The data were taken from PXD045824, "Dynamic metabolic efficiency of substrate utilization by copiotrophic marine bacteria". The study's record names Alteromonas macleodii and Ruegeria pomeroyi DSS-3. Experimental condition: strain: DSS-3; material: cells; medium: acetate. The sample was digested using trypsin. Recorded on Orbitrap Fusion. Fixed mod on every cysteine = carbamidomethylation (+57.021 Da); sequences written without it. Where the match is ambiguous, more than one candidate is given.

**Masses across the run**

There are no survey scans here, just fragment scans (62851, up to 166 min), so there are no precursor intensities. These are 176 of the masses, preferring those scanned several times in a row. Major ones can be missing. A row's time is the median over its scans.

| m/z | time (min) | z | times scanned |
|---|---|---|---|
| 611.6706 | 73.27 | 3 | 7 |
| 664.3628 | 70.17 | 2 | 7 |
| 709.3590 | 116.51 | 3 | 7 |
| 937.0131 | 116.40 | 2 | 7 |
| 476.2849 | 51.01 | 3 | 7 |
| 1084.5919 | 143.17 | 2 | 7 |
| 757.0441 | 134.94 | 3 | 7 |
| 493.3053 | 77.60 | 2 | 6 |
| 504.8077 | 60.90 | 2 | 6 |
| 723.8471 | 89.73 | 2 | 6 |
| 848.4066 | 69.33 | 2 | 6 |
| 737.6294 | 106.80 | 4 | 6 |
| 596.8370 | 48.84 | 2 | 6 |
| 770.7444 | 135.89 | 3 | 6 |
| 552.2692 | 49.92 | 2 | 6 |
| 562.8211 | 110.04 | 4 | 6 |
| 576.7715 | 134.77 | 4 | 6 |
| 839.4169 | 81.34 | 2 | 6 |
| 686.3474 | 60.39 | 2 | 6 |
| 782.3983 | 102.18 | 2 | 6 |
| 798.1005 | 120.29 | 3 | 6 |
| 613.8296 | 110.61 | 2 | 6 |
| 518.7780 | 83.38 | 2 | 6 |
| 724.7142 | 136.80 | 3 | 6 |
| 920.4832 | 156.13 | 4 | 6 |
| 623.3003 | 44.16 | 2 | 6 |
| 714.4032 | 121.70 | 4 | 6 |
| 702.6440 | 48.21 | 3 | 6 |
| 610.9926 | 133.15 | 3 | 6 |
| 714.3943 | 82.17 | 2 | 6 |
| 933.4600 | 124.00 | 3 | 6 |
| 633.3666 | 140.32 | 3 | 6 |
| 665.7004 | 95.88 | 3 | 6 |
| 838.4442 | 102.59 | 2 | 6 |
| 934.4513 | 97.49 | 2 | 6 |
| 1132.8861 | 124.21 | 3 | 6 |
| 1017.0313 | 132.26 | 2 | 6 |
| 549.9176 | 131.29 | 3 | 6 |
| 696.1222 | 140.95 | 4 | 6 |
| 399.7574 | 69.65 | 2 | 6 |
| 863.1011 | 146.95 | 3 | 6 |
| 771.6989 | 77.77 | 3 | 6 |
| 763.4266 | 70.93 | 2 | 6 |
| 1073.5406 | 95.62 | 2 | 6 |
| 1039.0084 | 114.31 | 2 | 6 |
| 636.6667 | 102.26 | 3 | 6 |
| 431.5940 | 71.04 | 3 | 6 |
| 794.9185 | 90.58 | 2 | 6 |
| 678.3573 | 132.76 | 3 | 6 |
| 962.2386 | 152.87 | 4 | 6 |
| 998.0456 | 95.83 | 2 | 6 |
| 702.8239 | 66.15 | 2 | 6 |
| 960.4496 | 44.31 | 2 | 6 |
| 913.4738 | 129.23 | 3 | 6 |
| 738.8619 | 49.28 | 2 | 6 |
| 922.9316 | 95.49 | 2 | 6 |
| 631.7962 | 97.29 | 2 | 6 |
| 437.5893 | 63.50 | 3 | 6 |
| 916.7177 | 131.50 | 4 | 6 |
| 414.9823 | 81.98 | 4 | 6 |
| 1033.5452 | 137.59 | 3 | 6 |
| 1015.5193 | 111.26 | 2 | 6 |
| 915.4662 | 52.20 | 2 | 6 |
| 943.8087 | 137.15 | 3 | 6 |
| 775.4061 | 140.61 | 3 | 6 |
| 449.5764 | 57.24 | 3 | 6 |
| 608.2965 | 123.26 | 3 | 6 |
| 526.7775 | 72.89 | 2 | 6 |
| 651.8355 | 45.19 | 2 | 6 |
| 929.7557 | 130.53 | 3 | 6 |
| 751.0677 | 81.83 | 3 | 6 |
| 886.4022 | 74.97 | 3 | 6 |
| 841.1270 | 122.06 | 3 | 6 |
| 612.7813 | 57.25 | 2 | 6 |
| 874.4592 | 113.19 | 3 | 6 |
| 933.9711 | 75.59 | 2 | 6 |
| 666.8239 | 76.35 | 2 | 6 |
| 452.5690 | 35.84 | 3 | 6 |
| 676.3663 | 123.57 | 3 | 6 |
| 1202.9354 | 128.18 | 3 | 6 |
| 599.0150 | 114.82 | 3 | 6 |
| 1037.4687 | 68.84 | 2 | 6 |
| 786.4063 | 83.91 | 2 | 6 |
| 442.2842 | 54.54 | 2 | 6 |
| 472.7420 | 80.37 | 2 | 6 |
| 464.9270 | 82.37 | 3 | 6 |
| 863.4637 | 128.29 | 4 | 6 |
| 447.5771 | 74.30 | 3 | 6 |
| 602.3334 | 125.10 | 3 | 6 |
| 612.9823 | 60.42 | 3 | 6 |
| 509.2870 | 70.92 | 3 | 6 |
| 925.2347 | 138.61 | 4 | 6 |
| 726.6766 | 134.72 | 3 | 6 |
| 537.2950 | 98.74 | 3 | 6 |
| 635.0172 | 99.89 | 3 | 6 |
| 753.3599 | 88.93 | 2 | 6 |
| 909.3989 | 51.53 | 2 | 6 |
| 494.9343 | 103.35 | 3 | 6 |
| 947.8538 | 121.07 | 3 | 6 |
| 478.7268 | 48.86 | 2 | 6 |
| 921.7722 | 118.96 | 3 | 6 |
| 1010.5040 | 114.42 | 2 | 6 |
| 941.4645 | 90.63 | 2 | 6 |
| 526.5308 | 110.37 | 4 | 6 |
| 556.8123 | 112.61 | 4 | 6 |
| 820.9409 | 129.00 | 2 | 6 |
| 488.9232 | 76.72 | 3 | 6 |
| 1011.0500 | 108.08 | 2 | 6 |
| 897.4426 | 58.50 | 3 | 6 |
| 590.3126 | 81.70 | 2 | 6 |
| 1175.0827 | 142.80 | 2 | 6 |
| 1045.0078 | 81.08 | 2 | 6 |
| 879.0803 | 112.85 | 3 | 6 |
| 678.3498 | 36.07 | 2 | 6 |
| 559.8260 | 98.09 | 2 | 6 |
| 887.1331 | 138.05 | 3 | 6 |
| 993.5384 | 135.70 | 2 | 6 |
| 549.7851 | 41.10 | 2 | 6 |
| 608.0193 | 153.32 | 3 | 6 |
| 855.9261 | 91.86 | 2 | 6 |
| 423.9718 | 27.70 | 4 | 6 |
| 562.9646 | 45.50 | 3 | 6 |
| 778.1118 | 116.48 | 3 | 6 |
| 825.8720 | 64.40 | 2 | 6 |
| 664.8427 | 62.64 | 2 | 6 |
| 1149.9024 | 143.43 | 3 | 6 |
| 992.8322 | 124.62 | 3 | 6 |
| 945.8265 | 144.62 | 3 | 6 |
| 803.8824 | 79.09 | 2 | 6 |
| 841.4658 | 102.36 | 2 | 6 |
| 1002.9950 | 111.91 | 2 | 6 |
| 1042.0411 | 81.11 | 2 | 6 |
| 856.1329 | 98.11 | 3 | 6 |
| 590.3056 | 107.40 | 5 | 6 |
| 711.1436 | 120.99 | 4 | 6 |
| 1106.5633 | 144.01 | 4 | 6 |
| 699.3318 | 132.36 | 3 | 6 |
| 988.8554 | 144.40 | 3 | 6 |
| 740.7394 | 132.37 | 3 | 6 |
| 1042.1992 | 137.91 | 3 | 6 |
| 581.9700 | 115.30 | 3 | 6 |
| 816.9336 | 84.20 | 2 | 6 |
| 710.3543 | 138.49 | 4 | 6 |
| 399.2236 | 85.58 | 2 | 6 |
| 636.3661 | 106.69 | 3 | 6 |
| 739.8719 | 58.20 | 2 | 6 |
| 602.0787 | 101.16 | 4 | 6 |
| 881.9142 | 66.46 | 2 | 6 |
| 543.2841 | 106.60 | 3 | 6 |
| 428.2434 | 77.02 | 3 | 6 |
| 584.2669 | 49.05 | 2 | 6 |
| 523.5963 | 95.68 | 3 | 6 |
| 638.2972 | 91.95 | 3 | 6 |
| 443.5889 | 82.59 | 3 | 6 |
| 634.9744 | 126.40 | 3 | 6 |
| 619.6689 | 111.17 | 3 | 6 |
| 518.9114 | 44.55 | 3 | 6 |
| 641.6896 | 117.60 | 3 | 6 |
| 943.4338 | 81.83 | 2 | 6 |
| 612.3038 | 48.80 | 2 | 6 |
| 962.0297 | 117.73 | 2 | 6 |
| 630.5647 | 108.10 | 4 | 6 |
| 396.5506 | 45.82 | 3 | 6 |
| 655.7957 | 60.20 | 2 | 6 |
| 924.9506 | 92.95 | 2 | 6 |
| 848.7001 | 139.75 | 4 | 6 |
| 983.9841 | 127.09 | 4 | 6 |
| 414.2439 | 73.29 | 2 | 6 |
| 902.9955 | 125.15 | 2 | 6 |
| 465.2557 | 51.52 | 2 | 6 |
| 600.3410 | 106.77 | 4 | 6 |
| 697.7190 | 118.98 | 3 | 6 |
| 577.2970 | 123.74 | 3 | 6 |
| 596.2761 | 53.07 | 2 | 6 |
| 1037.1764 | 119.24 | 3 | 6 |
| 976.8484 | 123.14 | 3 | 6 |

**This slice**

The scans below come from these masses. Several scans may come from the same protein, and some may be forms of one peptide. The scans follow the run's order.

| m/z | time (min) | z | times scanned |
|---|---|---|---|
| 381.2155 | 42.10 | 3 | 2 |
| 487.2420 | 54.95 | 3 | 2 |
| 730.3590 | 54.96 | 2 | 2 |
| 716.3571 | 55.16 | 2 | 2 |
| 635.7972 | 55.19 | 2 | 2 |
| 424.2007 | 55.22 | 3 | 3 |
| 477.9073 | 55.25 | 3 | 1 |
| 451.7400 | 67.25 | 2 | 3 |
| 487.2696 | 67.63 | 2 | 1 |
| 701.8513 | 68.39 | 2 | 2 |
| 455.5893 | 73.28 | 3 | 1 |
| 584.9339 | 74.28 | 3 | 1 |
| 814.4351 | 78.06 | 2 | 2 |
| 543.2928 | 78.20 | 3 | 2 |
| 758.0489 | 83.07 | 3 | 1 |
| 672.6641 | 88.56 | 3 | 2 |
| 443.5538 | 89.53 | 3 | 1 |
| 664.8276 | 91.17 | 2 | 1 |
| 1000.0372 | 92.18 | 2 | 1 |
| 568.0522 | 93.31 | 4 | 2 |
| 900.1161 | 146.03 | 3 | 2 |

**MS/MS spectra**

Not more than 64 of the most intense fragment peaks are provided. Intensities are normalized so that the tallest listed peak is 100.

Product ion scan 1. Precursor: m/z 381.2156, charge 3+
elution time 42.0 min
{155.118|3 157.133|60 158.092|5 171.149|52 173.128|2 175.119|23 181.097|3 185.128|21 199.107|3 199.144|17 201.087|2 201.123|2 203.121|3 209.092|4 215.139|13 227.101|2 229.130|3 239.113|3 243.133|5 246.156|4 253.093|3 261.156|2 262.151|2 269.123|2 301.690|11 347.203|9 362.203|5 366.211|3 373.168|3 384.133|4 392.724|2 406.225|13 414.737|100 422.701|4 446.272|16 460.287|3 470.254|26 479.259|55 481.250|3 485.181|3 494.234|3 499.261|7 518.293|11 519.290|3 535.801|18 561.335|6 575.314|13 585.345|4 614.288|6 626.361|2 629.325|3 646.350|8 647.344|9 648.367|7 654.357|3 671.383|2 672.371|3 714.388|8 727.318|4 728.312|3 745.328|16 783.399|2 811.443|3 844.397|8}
Fragment annotation: 175.12: y(1) +R, 246.16: y(2) +A, 347.20: y(3) +T, 446.27: y(4) +V, 301.69: y(5) 2+ +R, 366.21: y(6) 2+ +E, 414.74: y(7) 2+ +P, 479.26: y(8) 2+ +E, 535.80: y(9) 2+ +L, 185.13: b(2) +AL, 158.09: y(1)-NH3, 229.13: y(2)-NH3, 585.35: y(5)-NH3, 714.39: y(6)-NH3, 811.44: y(7)-NH3, 406.23: y(7)-NH3 2+, 470.25: y(8)-H2O 2+, 157.13: a(2), 173.13: internal VT-CO, 199.11: internal EP-CO, 201.12: internal VT, 209.09: internal EP-H2O, 215.14: internal LE-CO, 227.10: internal EP, 243.13: internal LE, 654.36: internal PERVTA
Sequence: ALEPERVTAR 99%
Likely co-fragmented peptide: VVVVMDHTNK, 3+, precursor 381.21. Ions: 199.14: b(2), 261.16: y(2), 362.20: y(3), 499.26: y(4), 614.29: y(5), 745.33: y(6), 844.40: y(7)

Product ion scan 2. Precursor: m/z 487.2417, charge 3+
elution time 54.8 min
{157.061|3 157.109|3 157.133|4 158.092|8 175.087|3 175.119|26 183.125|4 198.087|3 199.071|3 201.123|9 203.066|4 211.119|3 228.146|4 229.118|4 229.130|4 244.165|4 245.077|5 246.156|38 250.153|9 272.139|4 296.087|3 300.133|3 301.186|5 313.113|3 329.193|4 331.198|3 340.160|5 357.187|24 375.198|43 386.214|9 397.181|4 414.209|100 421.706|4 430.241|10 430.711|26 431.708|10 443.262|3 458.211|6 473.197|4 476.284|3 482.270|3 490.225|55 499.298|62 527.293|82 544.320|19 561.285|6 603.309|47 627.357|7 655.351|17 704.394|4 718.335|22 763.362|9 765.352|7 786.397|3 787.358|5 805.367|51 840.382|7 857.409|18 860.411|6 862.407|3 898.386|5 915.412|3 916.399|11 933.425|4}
Fragment annotation: 175.12: y(1) +R, 246.16: y(2) +A, 375.20: y(3) +E, 490.23: y(4) +D, 603.31: y(5) +L, 718.34: y(6) +D, 805.37: y(7) +S, 933.43: y(8) +Q, 228.15: b(2) +RA, 357.19: b(3) +E, 414.21: b(4) +G, 527.29: b(5) +I, 655.35: b(6) +Q, 857.41: b(8) +SD, 157.11: y(1)-H2O, 158.09: y(1)-NH3, 229.13: y(2)-NH3, 473.20: y(4)-NH3, 787.36: y(7)-H2O, 915.41: y(8)-H2O, 916.40: y(8)-NH3, 458.21: y(8)-H2O 2+, 211.12: b(2)-NH3, 340.16: b(3)-NH3, 397.18: b(4)-NH3, 840.38: b(8)-NH3, 329.19: a(3), 386.21: a(4), 499.30: a(5), 627.36: a(6), 201.12: internal DL-CO, 203.07: internal SD, 229.12: internal DL, 245.08: internal DE
Sequence: RAEGIQSDLDEAR 99%

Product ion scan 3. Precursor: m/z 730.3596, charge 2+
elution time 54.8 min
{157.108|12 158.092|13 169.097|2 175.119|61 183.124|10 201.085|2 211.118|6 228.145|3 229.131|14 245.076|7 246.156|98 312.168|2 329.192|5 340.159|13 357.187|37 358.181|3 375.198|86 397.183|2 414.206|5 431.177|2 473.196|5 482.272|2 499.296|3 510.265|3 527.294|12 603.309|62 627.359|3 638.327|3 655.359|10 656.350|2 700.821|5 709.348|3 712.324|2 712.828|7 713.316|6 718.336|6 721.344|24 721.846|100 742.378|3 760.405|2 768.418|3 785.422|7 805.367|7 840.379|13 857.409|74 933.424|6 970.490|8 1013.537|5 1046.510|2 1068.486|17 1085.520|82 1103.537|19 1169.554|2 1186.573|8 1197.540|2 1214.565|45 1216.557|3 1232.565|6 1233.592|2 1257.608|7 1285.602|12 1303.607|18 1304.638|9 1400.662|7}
Same neutral mass as scan 2, at another charge and at about the same time. Recurring here: that scan's b(8), y(1), y(2), y(3), y(5), y(6), y(7) and y(8).
Fragment annotation: 175.12: y(1) +R, 246.16: y(2) +A, 375.20: y(3) +E, 603.31: y(5) +LD, 718.34: y(6) +D, 805.37: y(7) +S, 933.42: y(8) +Q, 1046.51: y(9) +I, 1103.54: y(10) +G, 1232.57: y(11) +E, 1303.61: y(12) +A, 228.15: b(2) +RA, 357.19: b(3) +E, 414.21: b(4) +G, 527.29: b(5) +I, 742.38: b(7) +QS, 857.41: b(8) +D, 970.49: b(9) +L, 1085.52: b(10) +D, 1214.57: b(11) +E, 1285.60: b(12) +A, 157.11: y(1)-H2O, 158.09: y(1)-NH3, 229.13: y(2)-NH3, 473.20: y(4)-NH3, 211.12: b(2)-NH3, 340.16: b(3)-NH3, 397.18: b(4)-NH3, 510.27: b(5)-NH3, 638.33: b(6)-NH3, 840.38: b(8)-NH3, 1068.49: b(10)-NH3, 1197.54: b(11)-NH3, 329.19: a(3), 499.30: a(5), 1186.57: a(11), 1257.61: a(12), 721.85: prec-NH3 2+, 201.09: internal AE, 245.08: internal DE, 431.18: internal SDLD
Sequence: RAEGIQSDLDEAR 99%

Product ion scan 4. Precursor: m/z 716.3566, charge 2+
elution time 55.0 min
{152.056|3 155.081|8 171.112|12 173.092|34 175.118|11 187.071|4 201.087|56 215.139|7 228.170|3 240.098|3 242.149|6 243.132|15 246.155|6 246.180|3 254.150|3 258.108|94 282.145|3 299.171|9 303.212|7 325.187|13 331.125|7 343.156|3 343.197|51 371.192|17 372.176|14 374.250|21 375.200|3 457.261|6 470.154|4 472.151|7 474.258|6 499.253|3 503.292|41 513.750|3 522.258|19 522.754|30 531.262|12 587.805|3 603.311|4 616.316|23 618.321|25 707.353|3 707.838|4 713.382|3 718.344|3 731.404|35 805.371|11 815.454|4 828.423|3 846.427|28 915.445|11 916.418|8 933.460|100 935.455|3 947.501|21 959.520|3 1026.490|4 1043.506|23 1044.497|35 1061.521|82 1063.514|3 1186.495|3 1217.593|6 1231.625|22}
Fragment annotation: 303.21: y(2) +RK, 374.25: y(3) +A, 503.29: y(4) +E, 618.32: y(5) +D, 731.40: y(6) +L, 846.43: y(7) +D, 933.46: y(8) +S, 1061.52: y(9) +Q, 531.26: y(9) 2+, 587.81: y(10) 2+ +I, 1231.63: y(11) +G, 616.32: y(11) 2+, 201.09: b(2) +AE, 258.11: b(3) +G, 371.19: b(4) +I, 499.25: b(5) +Q, 828.42: y(7)-H2O, 915.45: y(8)-H2O, 1043.51: y(9)-H2O, 1044.50: y(9)-NH3, 522.26: y(9)-H2O 2+, 522.75: y(9)-NH3 2+, 240.10: b(3)-H2O, 173.09: a(2), 343.20: a(4), 707.35: prec-H2O 2+, 707.84: prec-NH3 2+, 171.11: internal GI, 187.07: internal EG, 242.15: internal IQ, 299.17: internal GIQ, 331.13: internal QSD
Sequence: AEGIQSDLDEARK 99%

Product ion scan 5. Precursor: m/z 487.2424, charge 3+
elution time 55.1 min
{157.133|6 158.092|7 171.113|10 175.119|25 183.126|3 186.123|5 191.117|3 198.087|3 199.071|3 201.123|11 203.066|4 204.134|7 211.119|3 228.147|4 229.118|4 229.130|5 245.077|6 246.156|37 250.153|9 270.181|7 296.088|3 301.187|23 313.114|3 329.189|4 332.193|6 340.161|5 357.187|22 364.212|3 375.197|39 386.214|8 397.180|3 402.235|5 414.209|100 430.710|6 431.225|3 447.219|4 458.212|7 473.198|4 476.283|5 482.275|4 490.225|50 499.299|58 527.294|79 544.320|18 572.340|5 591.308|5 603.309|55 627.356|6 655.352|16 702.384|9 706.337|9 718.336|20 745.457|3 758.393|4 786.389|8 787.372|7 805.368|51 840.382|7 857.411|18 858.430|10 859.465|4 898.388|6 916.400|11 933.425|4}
Same neutral mass as scan 3, at another charge and at about the same time. Shared peaks include scan 3's b(8), y(1), y(2), y(3), y(5), y(6), y(7) and y(8).
Fragment annotation: 175.12: y(1) +R, 246.16: y(2) +A, 375.20: y(3) +E, 490.23: y(4) +D, 603.31: y(5) +L, 718.34: y(6) +D, 805.37: y(7) +S, 933.43: y(8) +Q, 228.15: b(2) +RA, 357.19: b(3) +E, 414.21: b(4) +G, 527.29: b(5) +I, 655.35: b(6) +Q, 857.41: b(8) +SD, 158.09: y(1)-NH3, 229.13: y(2)-NH3, 473.20: y(4)-NH3, 916.40: y(8)-NH3, 458.21: y(8)-H2O 2+, 211.12: b(2)-NH3, 340.16: b(3)-NH3, 397.18: b(4)-NH3, 840.38: b(8)-NH3, 386.21: a(4), 499.30: a(5), 627.36: a(6), 171.11: internal GI, 201.12: internal DL-CO, 203.07: internal SD, 229.12: internal DL, 245.08: internal DE
Sequence: RAEGIQSDLDEAR 99%
Likely co-fragmented peptide: AFRPGQEVAVTPGK, 3+, precursor 486.27. Ions: 204.13: y(2), 301.19: y(3), 402.24: y(4), 572.34: y(6), 786.39: b(7)

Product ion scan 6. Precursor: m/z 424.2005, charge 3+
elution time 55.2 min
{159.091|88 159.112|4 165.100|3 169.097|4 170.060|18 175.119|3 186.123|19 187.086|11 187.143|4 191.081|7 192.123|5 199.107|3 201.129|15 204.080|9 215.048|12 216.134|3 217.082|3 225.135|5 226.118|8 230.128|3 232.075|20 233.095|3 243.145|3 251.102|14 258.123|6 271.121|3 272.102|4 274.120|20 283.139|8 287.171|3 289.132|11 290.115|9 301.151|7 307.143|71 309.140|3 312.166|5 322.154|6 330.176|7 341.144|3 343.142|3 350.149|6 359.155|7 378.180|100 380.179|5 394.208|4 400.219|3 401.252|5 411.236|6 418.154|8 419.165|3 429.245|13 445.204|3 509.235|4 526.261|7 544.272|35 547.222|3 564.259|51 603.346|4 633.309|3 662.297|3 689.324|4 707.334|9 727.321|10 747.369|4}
Fragment annotation: 307.14: y(2) +CK, 378.18: y(3) +A, 564.26: y(4) +W, 727.32: y(5) +Y, 186.12: b(2) +GK, 243.15: b(3) +G, 330.18: b(4) +S, 429.25: b(5) +V, 544.27: b(6) +D, 707.33: b(7) +Y, 289.13: y(2)-H2O, 290.12: y(2)-NH3, 274.12: y(4)-NH3 2+, 169.10: b(2)-NH3, 225.14: b(3)-H2O, 226.12: b(3)-NH3, 312.17: b(4)-H2O, 411.24: b(5)-H2O, 526.26: b(6)-H2O, 689.32: b(7)-H2O, 401.25: a(5), 204.08: internal AC-CO, 230.13: internal WA-CO, 232.08: internal AC, 258.12: internal WA, 322.15: internal YW-CO, 350.15: internal YW, 359.16: internal GSVD, 418.15: internal WAC, 159.09: immonium W
Sequence: GKGSVDYWACK 99%

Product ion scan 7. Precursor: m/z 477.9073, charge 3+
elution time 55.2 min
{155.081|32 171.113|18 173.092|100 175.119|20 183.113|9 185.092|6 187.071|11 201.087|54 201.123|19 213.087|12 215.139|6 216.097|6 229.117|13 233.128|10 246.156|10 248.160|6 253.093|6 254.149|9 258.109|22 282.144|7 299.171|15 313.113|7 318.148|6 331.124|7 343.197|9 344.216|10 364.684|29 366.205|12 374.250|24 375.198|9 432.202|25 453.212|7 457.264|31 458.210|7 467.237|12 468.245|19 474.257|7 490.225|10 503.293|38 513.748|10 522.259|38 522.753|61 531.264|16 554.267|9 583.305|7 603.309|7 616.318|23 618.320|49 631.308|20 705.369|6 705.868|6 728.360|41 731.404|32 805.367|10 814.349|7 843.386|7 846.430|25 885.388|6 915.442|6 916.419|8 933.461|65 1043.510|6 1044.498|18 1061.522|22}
The same neutral mass as scan 4, in a different charge state and at about the same time. Shared peaks include that scan's y(4), y(5), y(6), y(7), y(8), y(9), y(9) 2+ and y(11) 2+.
Fragment annotation: 374.25: y(3) +ARK, 503.29: y(4) +E, 618.32: y(5) +D, 731.40: y(6) +L, 366.21: y(6) 2+, 846.43: y(7) +D, 933.46: y(8) +S, 467.24: y(8) 2+, 1061.52: y(9) +Q, 531.26: y(9) 2+, 616.32: y(11) 2+ +GI, 201.09: b(2) +AE, 258.11: b(3) +G, 1043.51: y(9)-H2O, 1044.50: y(9)-NH3, 522.26: y(9)-H2O 2+, 522.75: y(9)-NH3 2+, 173.09: a(2), 171.11: internal GI, 187.07: internal EG, 201.12: internal DL-CO, 216.10: internal QS, 229.12: internal DL, 299.17: internal GIQ, 313.11: internal QSD-H2O, 331.12: internal QSD
Sequence: AEGIQSDLDEARK 99%
Likely co-fragmented peptide: NARPDMEALPCR, 3+, precursor 477.23. Ions: 175.12: y(1), 432.20: y(3), 554.27: b(5), 814.35: b(7), 885.39: b(8)

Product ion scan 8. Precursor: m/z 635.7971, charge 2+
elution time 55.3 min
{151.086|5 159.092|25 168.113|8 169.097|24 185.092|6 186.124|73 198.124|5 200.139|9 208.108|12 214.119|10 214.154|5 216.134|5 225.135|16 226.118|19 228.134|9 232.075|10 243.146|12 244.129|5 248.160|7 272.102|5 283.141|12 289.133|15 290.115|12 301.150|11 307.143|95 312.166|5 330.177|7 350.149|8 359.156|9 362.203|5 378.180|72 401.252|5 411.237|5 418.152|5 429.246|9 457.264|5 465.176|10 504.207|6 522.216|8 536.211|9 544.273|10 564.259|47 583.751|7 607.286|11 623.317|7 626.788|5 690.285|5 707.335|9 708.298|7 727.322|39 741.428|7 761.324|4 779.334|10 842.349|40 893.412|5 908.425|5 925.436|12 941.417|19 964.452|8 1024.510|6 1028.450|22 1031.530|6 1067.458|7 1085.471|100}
The same neutral mass as scan 6, in a different charge state and at about the same time. The peaks in common include scan 6's b(4), b(5), b(6), b(7), y(2), y(3), y(4) and y(5).
Fragment annotation: 307.14: y(2) +CK, 378.18: y(3) +A, 564.26: y(4) +W, 727.32: y(5) +Y, 842.35: y(6) +D, 941.42: y(7) +V, 1028.45: y(8) +S, 1085.47: y(9) +G, 607.29: y(10) 2+ +K, 186.12: b(2) +GK, 243.15: b(3) +G, 330.18: b(4) +S, 429.25: b(5) +V, 544.27: b(6) +D, 707.34: b(7) +Y, 893.41: b(8) +W, 964.45: b(9) +A, 289.13: y(2)-H2O, 290.12: y(2)-NH3, 1067.46: y(9)-H2O, 168.11: b(2)-H2O, 169.10: b(2)-NH3, 225.14: b(3)-H2O, 226.12: b(3)-NH3, 312.17: b(4)-H2O, 411.24: b(5)-H2O, 401.25: a(5), 626.79: prec-H2O 2+, 232.08: internal AC, 244.13: internal GSV, 350.15: internal YW, 359.16: internal GSVD, 418.15: internal WAC, 465.18: internal DYW, 536.21: internal DYWA, 159.09: immonium W
Sequence: GKGSVDYWACK 99%
Likely co-fragmented peptide: KNIASGVAHVNSTFNNTK, 3+, precursor 634.67. Ions: 248.16: y(2), 362.20: y(3), 623.32: y(5), 741.43: b(8), 925.44: y(8), 1024.51: y(9)

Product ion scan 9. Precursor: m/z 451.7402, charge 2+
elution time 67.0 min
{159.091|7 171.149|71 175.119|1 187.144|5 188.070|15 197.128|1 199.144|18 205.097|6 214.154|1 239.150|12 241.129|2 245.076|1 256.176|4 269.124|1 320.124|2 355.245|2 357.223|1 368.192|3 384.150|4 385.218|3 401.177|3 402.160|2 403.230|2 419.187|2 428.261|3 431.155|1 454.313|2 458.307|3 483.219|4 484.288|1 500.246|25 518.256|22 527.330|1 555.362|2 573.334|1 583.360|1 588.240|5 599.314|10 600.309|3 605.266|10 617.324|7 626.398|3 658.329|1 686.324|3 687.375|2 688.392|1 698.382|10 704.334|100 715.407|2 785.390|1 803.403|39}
Fragment annotation: 205.10: y(1) +W, 320.12: y(2) +D, 605.27: y(4) +RE, 704.33: y(5) +V, 803.40: y(6) +V, 199.14: b(2) +VV, 454.31: b(4) +VR, 583.36: b(5) +E, 698.38: b(6) +D, 431.16: y(3)-H2O, 588.24: y(4)-NH3, 686.32: y(5)-H2O, 785.39: y(6)-H2O, 171.15: a(2), 555.36: a(5), 245.08: internal ED, 256.18: internal VR, 355.25: internal VVR, 385.22: internal VRE, 401.18: internal RED, 484.29: internal VVRE, 500.25: internal VRED, 159.09: immonium W
Sequence: VVVREDW 99%

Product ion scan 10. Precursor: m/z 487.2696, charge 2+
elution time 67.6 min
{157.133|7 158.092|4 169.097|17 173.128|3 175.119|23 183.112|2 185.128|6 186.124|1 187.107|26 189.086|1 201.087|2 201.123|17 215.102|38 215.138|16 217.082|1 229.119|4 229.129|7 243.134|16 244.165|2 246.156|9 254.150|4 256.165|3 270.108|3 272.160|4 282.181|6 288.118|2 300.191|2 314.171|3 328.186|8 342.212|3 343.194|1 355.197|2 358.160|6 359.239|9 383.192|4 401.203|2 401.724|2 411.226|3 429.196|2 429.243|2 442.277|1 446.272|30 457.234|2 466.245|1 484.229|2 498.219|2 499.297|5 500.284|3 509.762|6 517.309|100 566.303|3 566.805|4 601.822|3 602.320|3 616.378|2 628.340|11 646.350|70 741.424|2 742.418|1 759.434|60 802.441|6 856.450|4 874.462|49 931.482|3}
Fragment annotation: 175.12: y(1) +R, 246.16: y(2) +A, 359.24: y(3) +I, 446.27: y(4) +S, 517.31: y(5) +A, 646.35: y(6) +E, 759.43: y(7) +L, 874.46: y(8) +D, 215.10: b(2) +VD, 328.19: b(3) +L, 158.09: y(1)-NH3, 229.13: y(2)-NH3, 342.21: y(3)-NH3, 429.24: y(4)-NH3, 499.30: y(5)-H2O, 500.28: y(5)-NH3, 628.34: y(6)-H2O, 741.42: y(7)-H2O, 856.45: y(8)-H2O, 187.11: a(2), 300.19: a(3), 157.13: internal IA-CO, 173.13: internal SI-CO, 183.11: internal SI-H2O, 185.13: internal IA, 201.09: internal EA, 201.12: internal SI, 215.14: internal LE-CO, 229.12: internal DL, 243.13: internal LE, 254.15: internal ASI-H2O, 270.11: internal EAS-H2O, 272.16: internal ASI, 288.12: internal EAS, 314.17: internal LEA, 343.19: internal ASIA, 358.16: internal DLE, 401.20: internal LEAS, 429.20: internal DLEA
Sequence: VDLEASIAR 99%

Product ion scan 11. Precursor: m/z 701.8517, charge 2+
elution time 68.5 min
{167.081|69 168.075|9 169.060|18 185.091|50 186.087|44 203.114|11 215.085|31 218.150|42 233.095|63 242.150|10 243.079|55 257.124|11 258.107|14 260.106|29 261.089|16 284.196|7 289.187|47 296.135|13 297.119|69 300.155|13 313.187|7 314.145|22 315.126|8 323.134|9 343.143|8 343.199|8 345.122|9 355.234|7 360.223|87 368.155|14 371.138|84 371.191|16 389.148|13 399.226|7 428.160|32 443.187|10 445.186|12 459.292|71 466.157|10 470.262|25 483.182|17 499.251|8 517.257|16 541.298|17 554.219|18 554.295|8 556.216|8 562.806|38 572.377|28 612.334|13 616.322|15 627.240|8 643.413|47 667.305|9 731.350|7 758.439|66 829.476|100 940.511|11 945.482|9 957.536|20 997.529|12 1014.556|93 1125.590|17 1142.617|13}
Fragment annotation: 218.15: y(2) +AK, 289.19: y(3) +A, 360.22: y(4) +A, 459.29: y(5) +V, 572.38: y(6) +I, 643.41: y(7) +A, 758.44: y(8) +D, 829.48: y(9) +A, 957.54: y(10) +Q, 1014.56: y(11) +G, 1142.62: y(12) +Q, 261.09: b(2) +EM, 389.15: b(3) +Q, 343.20: y(4)-NH3, 940.51: y(10)-NH3, 470.26: y(10)-H2O 2+, 997.53: y(11)-NH3, 1125.59: y(12)-NH3, 562.81: y(12)-H2O 2+, 243.08: b(2)-H2O, 371.14: b(3)-H2O, 428.16: b(4)-H2O, 556.22: b(5)-H2O, 233.10: a(2), 242.15: internal VAA, 258.11: internal ADA, 260.11: internal MQ, 284.20: internal AIV, 300.16: internal DAI, 313.19: internal VAAA, 314.15: internal QGQ, 355.23: internal AIVA, 371.19: internal ADAI, 399.23: internal DAIV, 445.19: internal MQGQ
Sequence: EMQGQADAIVAAAK 99%
Likely co-fragmented peptide: QGAAETLDVPMNR, 2+, precursor 701.34. Ions: 186.09: b(2), 257.12: b(3), 517.26: y(4), 616.32: y(5), 731.35: y(6), 945.48: y(8)

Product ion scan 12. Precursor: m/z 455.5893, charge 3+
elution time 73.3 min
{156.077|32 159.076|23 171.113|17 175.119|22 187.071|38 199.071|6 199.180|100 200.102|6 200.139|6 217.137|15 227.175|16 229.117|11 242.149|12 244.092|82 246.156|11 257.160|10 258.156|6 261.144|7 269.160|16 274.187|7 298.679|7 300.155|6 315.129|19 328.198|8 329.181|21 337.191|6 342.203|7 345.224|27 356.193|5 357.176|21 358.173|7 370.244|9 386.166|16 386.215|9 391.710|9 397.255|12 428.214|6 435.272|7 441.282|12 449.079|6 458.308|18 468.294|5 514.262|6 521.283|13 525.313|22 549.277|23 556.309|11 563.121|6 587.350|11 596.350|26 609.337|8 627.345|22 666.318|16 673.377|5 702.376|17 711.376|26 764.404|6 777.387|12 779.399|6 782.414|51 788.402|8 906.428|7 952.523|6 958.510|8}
Fragment annotation: 156.08: y(1) +H, 269.16: y(2) +L, 397.26: y(3) +K, 468.29: y(4) +A, 525.31: y(5) +G, 596.35: y(6) +A, 298.68: y(6) 2+, 711.38: y(7) +D, 356.19: y(7) 2+, 782.41: y(8) +A, 391.71: y(8) 2+, 952.52: y(10) +GI, 227.18: b(2) +LI, 342.20: b(3) +D, 764.40: y(8)-H2O, 199.18: a(2), 200.10: internal AGA, 242.15: internal AGI, 244.09: internal DAG, 257.16: internal GAK, 300.16: internal IDA, 315.13: internal ADAG, 328.20: internal AGAK, 357.18: internal IDAG, 370.24: internal GAKL
Sequence: LIDAGIADAGAKLH 99%
Likely co-fragmented peptide: IPAQAVDTHIFR, 3+, precursor 456.59. Ions: 175.12: y(1), 435.27: y(3), 673.38: y(5), 788.40: y(6), 958.51: y(8)

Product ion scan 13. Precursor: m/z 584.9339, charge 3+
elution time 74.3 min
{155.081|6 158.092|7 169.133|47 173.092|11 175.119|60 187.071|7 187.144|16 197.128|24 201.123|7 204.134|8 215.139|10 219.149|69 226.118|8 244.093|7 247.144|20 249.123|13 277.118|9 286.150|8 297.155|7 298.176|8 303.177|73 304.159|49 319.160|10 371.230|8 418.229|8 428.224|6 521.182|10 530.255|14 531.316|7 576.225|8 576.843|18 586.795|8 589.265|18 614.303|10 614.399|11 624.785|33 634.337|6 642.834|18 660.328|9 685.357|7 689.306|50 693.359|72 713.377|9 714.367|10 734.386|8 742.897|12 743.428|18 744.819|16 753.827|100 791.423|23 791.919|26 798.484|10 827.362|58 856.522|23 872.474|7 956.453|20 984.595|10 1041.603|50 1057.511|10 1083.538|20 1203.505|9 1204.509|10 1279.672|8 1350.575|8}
Fragment annotation: no assignments
Sequence: unidentified

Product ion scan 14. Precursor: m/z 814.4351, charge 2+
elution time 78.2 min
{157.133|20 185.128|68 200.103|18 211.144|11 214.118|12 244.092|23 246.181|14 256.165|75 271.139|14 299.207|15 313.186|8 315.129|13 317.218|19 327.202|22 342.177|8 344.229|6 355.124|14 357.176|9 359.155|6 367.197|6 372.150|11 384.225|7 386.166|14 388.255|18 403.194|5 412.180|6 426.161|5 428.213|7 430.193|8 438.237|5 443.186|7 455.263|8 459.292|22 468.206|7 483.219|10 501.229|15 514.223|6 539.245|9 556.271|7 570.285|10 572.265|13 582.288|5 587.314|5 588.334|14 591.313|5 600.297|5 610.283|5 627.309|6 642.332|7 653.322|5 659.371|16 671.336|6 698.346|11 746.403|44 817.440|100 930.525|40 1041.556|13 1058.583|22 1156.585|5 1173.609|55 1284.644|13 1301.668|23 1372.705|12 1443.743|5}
Fragment annotation: 246.18: y(2) +VK, 317.22: y(3) +A, 388.26: y(4) +A, 459.29: y(5) +A, 588.33: y(6) +E, 659.37: y(7) +A, 746.40: y(8) +S, 817.44: y(9) +A, 930.53: y(10) +I, 1058.58: y(11) +Q, 1173.61: y(12) +D, 587.31: y(12) 2+, 1301.67: y(13) +Q, 1372.71: y(14) +A, 1443.74: y(15) +A, 185.13: b(2) +LA, 256.17: b(3) +A, 327.20: b(4) +A, 455.26: b(5) +Q, 570.29: b(6) +D, 698.35: b(7) +Q, 299.21: y(3)-H2O, 1041.56: y(11)-NH3, 1156.59: y(12)-NH3, 1284.64: y(13)-NH3, 642.33: y(13)-H2O 2+, 438.24: b(5)-NH3, 157.13: a(2), 200.10: internal AQ, 214.12: internal AAA, 244.09: internal QD, 271.14: internal AAQ, 313.19: internal QIA, 315.13: internal AQD, 342.18: internal AAAQ, 357.18: internal DQI, 359.16: internal ASAE, 372.15: internal QDQ, 386.17: internal AAQD, 428.21: internal DQIA, 443.19: internal AQDQ
Sequence: LAAAQDQIASAEAAAVK 99%

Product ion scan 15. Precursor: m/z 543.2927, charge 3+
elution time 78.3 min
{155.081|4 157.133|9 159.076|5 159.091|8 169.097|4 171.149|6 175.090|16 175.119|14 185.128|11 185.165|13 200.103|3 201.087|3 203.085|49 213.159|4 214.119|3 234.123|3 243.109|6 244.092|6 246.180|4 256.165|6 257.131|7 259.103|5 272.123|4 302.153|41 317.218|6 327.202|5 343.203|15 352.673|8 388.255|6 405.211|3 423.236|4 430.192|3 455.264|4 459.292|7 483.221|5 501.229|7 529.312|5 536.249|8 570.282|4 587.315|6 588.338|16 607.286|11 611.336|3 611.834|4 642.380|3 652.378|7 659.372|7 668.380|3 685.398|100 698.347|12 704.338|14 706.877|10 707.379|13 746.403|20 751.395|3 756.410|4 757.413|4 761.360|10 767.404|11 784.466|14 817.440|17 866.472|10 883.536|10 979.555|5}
Same neutral mass as scan 14, in a different charge state and at about the same time. Recurring here: that scan's y(3), y(4), y(5), y(6), y(7), y(8), y(9) and y(12) 2+.
Fragment annotation: 246.18: y(2) +VK, 317.22: y(3) +A, 388.26: y(4) +A, 459.29: y(5) +A, 588.34: y(6) +E, 659.37: y(7) +A, 746.40: y(8) +S, 817.44: y(9) +A, 587.32: y(12) 2+ +DQI, 185.13: b(2) +LA, 256.17: b(3) +A, 327.20: b(4) +A, 455.26: b(5) +Q, 570.28: b(6) +D, 698.35: b(7) +Q, 157.13: a(2), 214.12: internal AAA, 272.12: internal AEA
Sequence: LAAAQDQIASAEAAAVK 99%

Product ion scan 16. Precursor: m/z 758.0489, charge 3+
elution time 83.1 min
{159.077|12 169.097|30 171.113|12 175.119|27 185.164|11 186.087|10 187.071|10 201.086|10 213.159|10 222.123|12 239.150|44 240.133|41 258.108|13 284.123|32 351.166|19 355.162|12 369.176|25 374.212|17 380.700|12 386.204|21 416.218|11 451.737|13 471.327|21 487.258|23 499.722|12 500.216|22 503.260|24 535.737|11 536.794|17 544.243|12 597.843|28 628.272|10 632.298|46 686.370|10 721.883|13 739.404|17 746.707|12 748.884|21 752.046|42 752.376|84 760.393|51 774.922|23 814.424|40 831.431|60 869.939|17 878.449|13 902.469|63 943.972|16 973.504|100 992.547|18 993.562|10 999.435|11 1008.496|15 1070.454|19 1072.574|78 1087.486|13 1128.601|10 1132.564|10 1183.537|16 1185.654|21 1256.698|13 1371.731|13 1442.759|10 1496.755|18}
Fragment annotation: 175.12: y(1) +R, 374.21: y(3) +AQ, 503.26: y(4) +E, 632.30: y(5) +E, 760.39: y(6) +K, 380.70: y(6) 2+, 831.43: y(7) +A, 416.22: y(7) 2+, 902.47: y(8) +A, 451.74: y(8) 2+, 973.50: y(9) +A, 487.26: y(9) 2+, 1072.57: y(10) +V, 536.79: y(10) 2+, 1185.65: y(11) +I, 1256.70: y(12) +A, 1371.73: y(13) +D, 686.37: y(13) 2+, 1442.76: y(14) +A, 721.88: y(14) 2+, 814.42: y(16) 2+ +GQ, 878.45: y(17) 2+ +Q, 943.97: y(18) 2+ +M, 1008.50: y(19) 2+ +E, 386.20: b(3) +QKE, 1087.49: b(10), 544.24: b(10) 2+, 869.94: y(17)-NH3 2+, 239.15: b(2)-H2O, 240.13: b(2)-NH3, 369.18: b(3)-NH3, 500.22: b(4)-NH3, 628.27: b(5)-NH3, 499.72: b(9)-H2O 2+, 1070.45: b(10)-NH3, 535.74: b(10)-NH3 2+, 1183.54: b(11)-NH3, 752.05: prec-H2O 3+, 752.38: prec-NH3 3+, 159.08: internal AD-CO, 171.11: internal VA, 185.16: internal IV-CO, 186.09: internal QG, 187.07: internal AD, 201.09: internal EA, 213.16: internal IV, 258.11: internal ADA
Sequence: QKEMQGQADAIVAAAKEEAQR 99%

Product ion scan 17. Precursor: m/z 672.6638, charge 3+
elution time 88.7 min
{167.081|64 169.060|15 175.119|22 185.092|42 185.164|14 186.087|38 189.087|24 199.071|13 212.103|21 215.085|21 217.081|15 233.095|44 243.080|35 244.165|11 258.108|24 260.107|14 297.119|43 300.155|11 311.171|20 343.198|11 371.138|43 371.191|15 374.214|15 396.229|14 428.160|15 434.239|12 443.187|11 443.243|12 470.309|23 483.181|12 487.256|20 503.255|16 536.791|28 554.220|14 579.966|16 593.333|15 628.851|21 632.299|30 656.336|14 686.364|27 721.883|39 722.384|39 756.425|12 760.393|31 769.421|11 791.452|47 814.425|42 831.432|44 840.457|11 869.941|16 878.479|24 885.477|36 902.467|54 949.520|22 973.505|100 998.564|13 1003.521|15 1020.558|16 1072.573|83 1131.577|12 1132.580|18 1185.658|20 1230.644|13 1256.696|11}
Relative to scan 16, this peptide measures about 256.16 Da lighter. The peaks in common include scan 16's y(9) 2+, y(10), y(10) 2+, y(11), y(12), y(13) 2+, y(14) 2+ and y(16) 2+.
Fragment annotation: 175.12: y(1) +R, 374.21: y(3) +AQ, 503.26: y(4) +E, 632.30: y(5) +E, 760.39: y(6) +K, 831.43: y(7) +A, 902.47: y(8) +A, 973.51: y(9) +A, 487.26: y(9) 2+, 1072.57: y(10) +V, 536.79: y(10) 2+, 1185.66: y(11) +I, 593.33: y(11) 2+, 1256.70: y(12) +A, 628.85: y(12) 2+, 686.36: y(13) 2+ +D, 721.88: y(14) 2+ +A, 814.43: y(16) 2+ +GQ, 869.94: y(17)-NH3 2+, 243.08: b(2)-H2O, 371.14: b(3)-H2O, 428.16: b(4)-H2O, 233.10: a(2), 186.09: internal QG, 258.11: internal ADA, 260.11: internal MQ, 300.16: internal DAI, 371.19: internal ADAI, 722.38: y(14) 2+ isotope
Sequence: EMQGQADAIVAAAKEEAQR 99%

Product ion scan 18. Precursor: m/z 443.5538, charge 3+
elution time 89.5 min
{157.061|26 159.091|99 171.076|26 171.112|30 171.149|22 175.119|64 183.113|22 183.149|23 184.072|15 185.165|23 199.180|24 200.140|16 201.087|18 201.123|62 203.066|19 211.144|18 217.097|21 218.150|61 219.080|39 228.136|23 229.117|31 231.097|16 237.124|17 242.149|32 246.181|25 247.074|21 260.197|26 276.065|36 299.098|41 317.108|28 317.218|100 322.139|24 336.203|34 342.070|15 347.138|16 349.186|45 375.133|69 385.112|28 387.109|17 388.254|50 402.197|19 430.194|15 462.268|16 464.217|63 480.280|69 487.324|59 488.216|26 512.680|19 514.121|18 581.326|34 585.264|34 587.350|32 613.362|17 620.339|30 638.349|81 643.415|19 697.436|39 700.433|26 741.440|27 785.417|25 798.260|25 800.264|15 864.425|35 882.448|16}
Fragment annotation: 260.20: y(2) +LK, 317.22: y(3) +G, 480.28: y(4) +Y, 581.33: y(5) +T, 638.35: y(6) +G, 785.42: y(7) +F, 317.11: b(4), 430.19: b(5) +L, 462.27: y(4)-H2O, 620.34: y(6)-H2O, 184.07: b(3)-H2O, 299.10: b(4)-H2O, 402.20: a(5), 322.14: internal GTY
Sequence: GGSDLNFGTYGLK 99%
Likely co-fragmented peptide: CDVIAEGVVAAVK, 3+, precursor 444.24. Ions: 246.18: y(2), 276.07: b(2), 375.13: b(3), 388.25: y(4), 487.32: y(5), 488.22: b(4), 643.42: y(7)

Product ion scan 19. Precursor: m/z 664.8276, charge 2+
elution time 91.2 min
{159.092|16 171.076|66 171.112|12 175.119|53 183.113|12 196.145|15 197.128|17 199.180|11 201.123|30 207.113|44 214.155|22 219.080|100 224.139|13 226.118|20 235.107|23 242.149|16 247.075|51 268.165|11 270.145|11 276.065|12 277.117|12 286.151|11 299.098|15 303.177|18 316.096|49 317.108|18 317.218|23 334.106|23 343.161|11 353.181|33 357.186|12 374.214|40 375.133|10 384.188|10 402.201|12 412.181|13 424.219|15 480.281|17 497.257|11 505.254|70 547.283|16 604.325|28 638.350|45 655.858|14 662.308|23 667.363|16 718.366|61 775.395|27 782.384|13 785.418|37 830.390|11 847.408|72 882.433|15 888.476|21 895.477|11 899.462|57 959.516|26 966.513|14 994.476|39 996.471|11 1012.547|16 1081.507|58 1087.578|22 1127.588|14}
Same neutral mass as scan 18, at another charge, but 2 min later. Shared peaks include that scan's b(4), y(3), y(4), y(6) and y(7).
Fragment annotation: 317.22: y(3) +GLK, 480.28: y(4) +Y, 638.35: y(6) +GT, 785.42: y(7) +F, 899.46: y(8) +N, 1012.55: y(9) +L, 317.11: b(4), 882.43: y(8)-NH3, 299.10: b(4)-H2O, 412.18: b(5)-H2O
Sequence: GGSDLNFGTYGLK 99%
Likely co-fragmented peptide: DMSFENVMAQR, 2+, precursor 664.29. Ions: 175.12: y(1), 247.08: b(2), 303.18: y(2), 334.11: b(3), 374.21: y(3), 505.25: y(4), 604.33: y(5), 718.37: y(6), 847.41: y(7), 994.48: y(8), 1081.51: y(9)

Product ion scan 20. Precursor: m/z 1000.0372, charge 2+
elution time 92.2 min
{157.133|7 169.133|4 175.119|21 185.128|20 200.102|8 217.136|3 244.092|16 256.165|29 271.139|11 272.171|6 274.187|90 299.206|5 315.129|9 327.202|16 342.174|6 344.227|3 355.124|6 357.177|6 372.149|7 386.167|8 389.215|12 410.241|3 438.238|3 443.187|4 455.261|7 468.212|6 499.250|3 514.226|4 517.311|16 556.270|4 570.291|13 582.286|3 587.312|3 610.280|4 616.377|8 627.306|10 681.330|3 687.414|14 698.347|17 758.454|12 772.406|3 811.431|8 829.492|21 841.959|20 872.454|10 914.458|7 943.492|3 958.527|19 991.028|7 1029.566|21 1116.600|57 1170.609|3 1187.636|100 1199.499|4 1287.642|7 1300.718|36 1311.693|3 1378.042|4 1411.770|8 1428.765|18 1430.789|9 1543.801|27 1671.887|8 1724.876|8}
Fragment annotation: 175.12: y(1) +R, 274.19: y(2) +V, 389.22: y(3) +D, 517.31: y(4) +K, 616.38: y(5) +V, 687.41: y(6) +A, 758.45: y(7) +A, 829.49: y(8) +A, 958.53: y(9) +E, 1029.57: y(10) +A, 1116.60: y(11) +S, 1187.64: y(12) +A, 1300.72: y(13) +I, 1428.77: y(14) +Q, 1543.80: y(15) +D, 772.41: y(15) 2+, 185.13: b(2) +LA, 256.17: b(3) +A, 327.20: b(4) +A, 455.26: b(5) +Q, 570.29: b(6) +D, 698.35: b(7) +Q, 811.43: b(8) +I, 1724.88: b(18), 1170.61: y(12)-NH3, 438.24: b(5)-NH3, 157.13: a(2), 299.21: a(4), 991.03: prec-NH3 2+, 200.10: internal AQ, 244.09: internal QD, 271.14: internal AAQ, 315.13: internal AQD, 342.17: internal AAAQ, 357.18: internal DQI, 372.15: internal QDQ, 386.17: internal AAQD, 443.19: internal AQDQ
Sequence: LAAAQDQIASAEAAAVKDVR with an M+1 precursor 99%

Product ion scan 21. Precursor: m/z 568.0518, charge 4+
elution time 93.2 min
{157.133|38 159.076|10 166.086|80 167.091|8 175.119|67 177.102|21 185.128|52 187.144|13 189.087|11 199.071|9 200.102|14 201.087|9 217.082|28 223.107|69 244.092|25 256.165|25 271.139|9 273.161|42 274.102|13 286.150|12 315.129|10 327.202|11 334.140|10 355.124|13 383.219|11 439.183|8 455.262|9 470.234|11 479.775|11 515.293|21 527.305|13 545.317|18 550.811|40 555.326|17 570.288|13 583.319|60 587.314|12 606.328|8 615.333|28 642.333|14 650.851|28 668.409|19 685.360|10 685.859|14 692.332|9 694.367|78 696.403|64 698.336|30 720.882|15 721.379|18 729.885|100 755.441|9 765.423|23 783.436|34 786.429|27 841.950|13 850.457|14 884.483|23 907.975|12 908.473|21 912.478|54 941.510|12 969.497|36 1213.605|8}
Compared with scan 15, the neutral mass is about 641.32 Da heavier. The peaks in common include scan 15's b(2), b(3), b(4), b(5) and b(6). Shifted by that mass, divided by the ion's charge: scan 15's y(12) 2+ to 907.98 (y(17) 2+ here).
Fragment annotation: 175.12: y(1) +R, 545.32: y(4) +VRD, 273.16: y(4) 2+, 479.78: y(8) 2+, 515.29: y(9) 2+ +A, 550.81: y(10) 2+ +A, 615.33: y(11) 2+ +E, 650.85: y(12) 2+ +A, 694.37: y(13) 2+ +S, 729.89: y(14) 2+ +A, 786.43: y(15) 2+ +I, 850.46: y(16) 2+ +Q, 907.98: y(17) 2+ +D, 185.13: b(2) +LA, 256.17: b(3) +A, 327.20: b(4) +A, 455.26: b(5) +Q, 570.29: b(6) +D, 969.50: b(10), 912.48: b(19) 2+, 527.31: y(4)-H2O, 642.33: y(5)-H2O, 941.51: y(8)-NH3, 606.33: y(11)-H2O 2+, 685.36: y(13)-H2O 2+, 685.86: y(13)-NH3 2+, 720.88: y(14)-H2O 2+, 721.38: y(14)-NH3 2+, 841.95: y(16)-NH3 2+, 157.13: a(2), 159.08: internal AS, 200.10: internal AQ, 201.09: internal AE, 244.09: internal QD, 271.14: internal AAQ, 315.13: internal AQD, 908.47: y(17) 2+ isotope
Sequence: LAAAQDQIASAEAAAVKDVRDR 99%
Likely co-fragmented peptide: REPSILSEGF, 2+, precursor 567.79. Ions: 166.09: y(1), 223.11: y(2), 286.15: b(2), 439.18: y(4), 470.23: b(4), 583.32: b(5), 696.40: b(6), 783.44: b(7)

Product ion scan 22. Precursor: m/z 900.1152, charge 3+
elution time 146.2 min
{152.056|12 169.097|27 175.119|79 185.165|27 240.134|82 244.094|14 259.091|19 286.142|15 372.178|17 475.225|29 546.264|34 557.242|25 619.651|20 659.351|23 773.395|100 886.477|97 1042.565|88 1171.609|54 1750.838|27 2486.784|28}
Fragment annotation: no assignments
Sequence: unassigned

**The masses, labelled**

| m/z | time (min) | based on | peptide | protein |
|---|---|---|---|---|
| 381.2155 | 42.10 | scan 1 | ALEPERVTAR | rplP |
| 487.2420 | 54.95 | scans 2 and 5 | RAEGIQSDLDEAR | atpF |
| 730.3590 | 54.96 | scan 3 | RAEGIQSDLDEAR | atpF |
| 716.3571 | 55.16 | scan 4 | AEGIQSDLDEARK | atpF |
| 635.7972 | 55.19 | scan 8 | GKGSVDYWACK | rplP |
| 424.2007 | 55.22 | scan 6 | GKGSVDYWACK | rplP |
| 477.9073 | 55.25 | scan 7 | AEGIQSDLDEARK | atpF |
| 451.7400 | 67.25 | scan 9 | VVVREDW | rplP |
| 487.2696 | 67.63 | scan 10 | VDLEASIAR | atpF |
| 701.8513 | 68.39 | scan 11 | EMQGQADAIVAAAK | atpF |
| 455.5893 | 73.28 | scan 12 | LIDAGIADAGAKLH | atpF |
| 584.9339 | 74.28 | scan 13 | unlabelled | - |
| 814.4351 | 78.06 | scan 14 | LAAAQDQIASAEAAAVK | atpF |
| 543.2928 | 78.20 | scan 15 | LAAAQDQIASAEAAAVK | atpF |
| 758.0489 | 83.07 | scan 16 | QKEMQGQADAIVAAAKEEAQR | atpF |
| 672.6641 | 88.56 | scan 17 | EMQGQADAIVAAAKEEAQR | atpF |
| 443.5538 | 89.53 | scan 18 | GGSDLNFGTYGLK | rplP |
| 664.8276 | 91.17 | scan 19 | GGSDLNFGTYGLK | rplP |
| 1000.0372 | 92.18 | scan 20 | LAAAQDQIASAEAAAVKDVR with an M+1 precursor | atpF |
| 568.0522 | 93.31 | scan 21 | LAAAQDQIASAEAAAVKDVRDR | atpF |
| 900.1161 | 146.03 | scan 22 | unlabelled | - |

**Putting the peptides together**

- Scans 1, 6, 8, 9, 18 and 19: 4 peptides of Large ribosomal subunit protein uL16 (rplP, Q5LW55). These scans cover residues 23-45, 86-96 and 131-137 of its 137 residues.
- Scans 2, 3, 4, 5, 7, 10, 11, 12, 14, 15, 16, 17, 20 and 21: 10 peptides of ATP synthase subunit b (atpF, Q5LNH2). These scans cover residues 65-78, 94-114, 121-129, 131-152 and 177-190 of its 190 residues.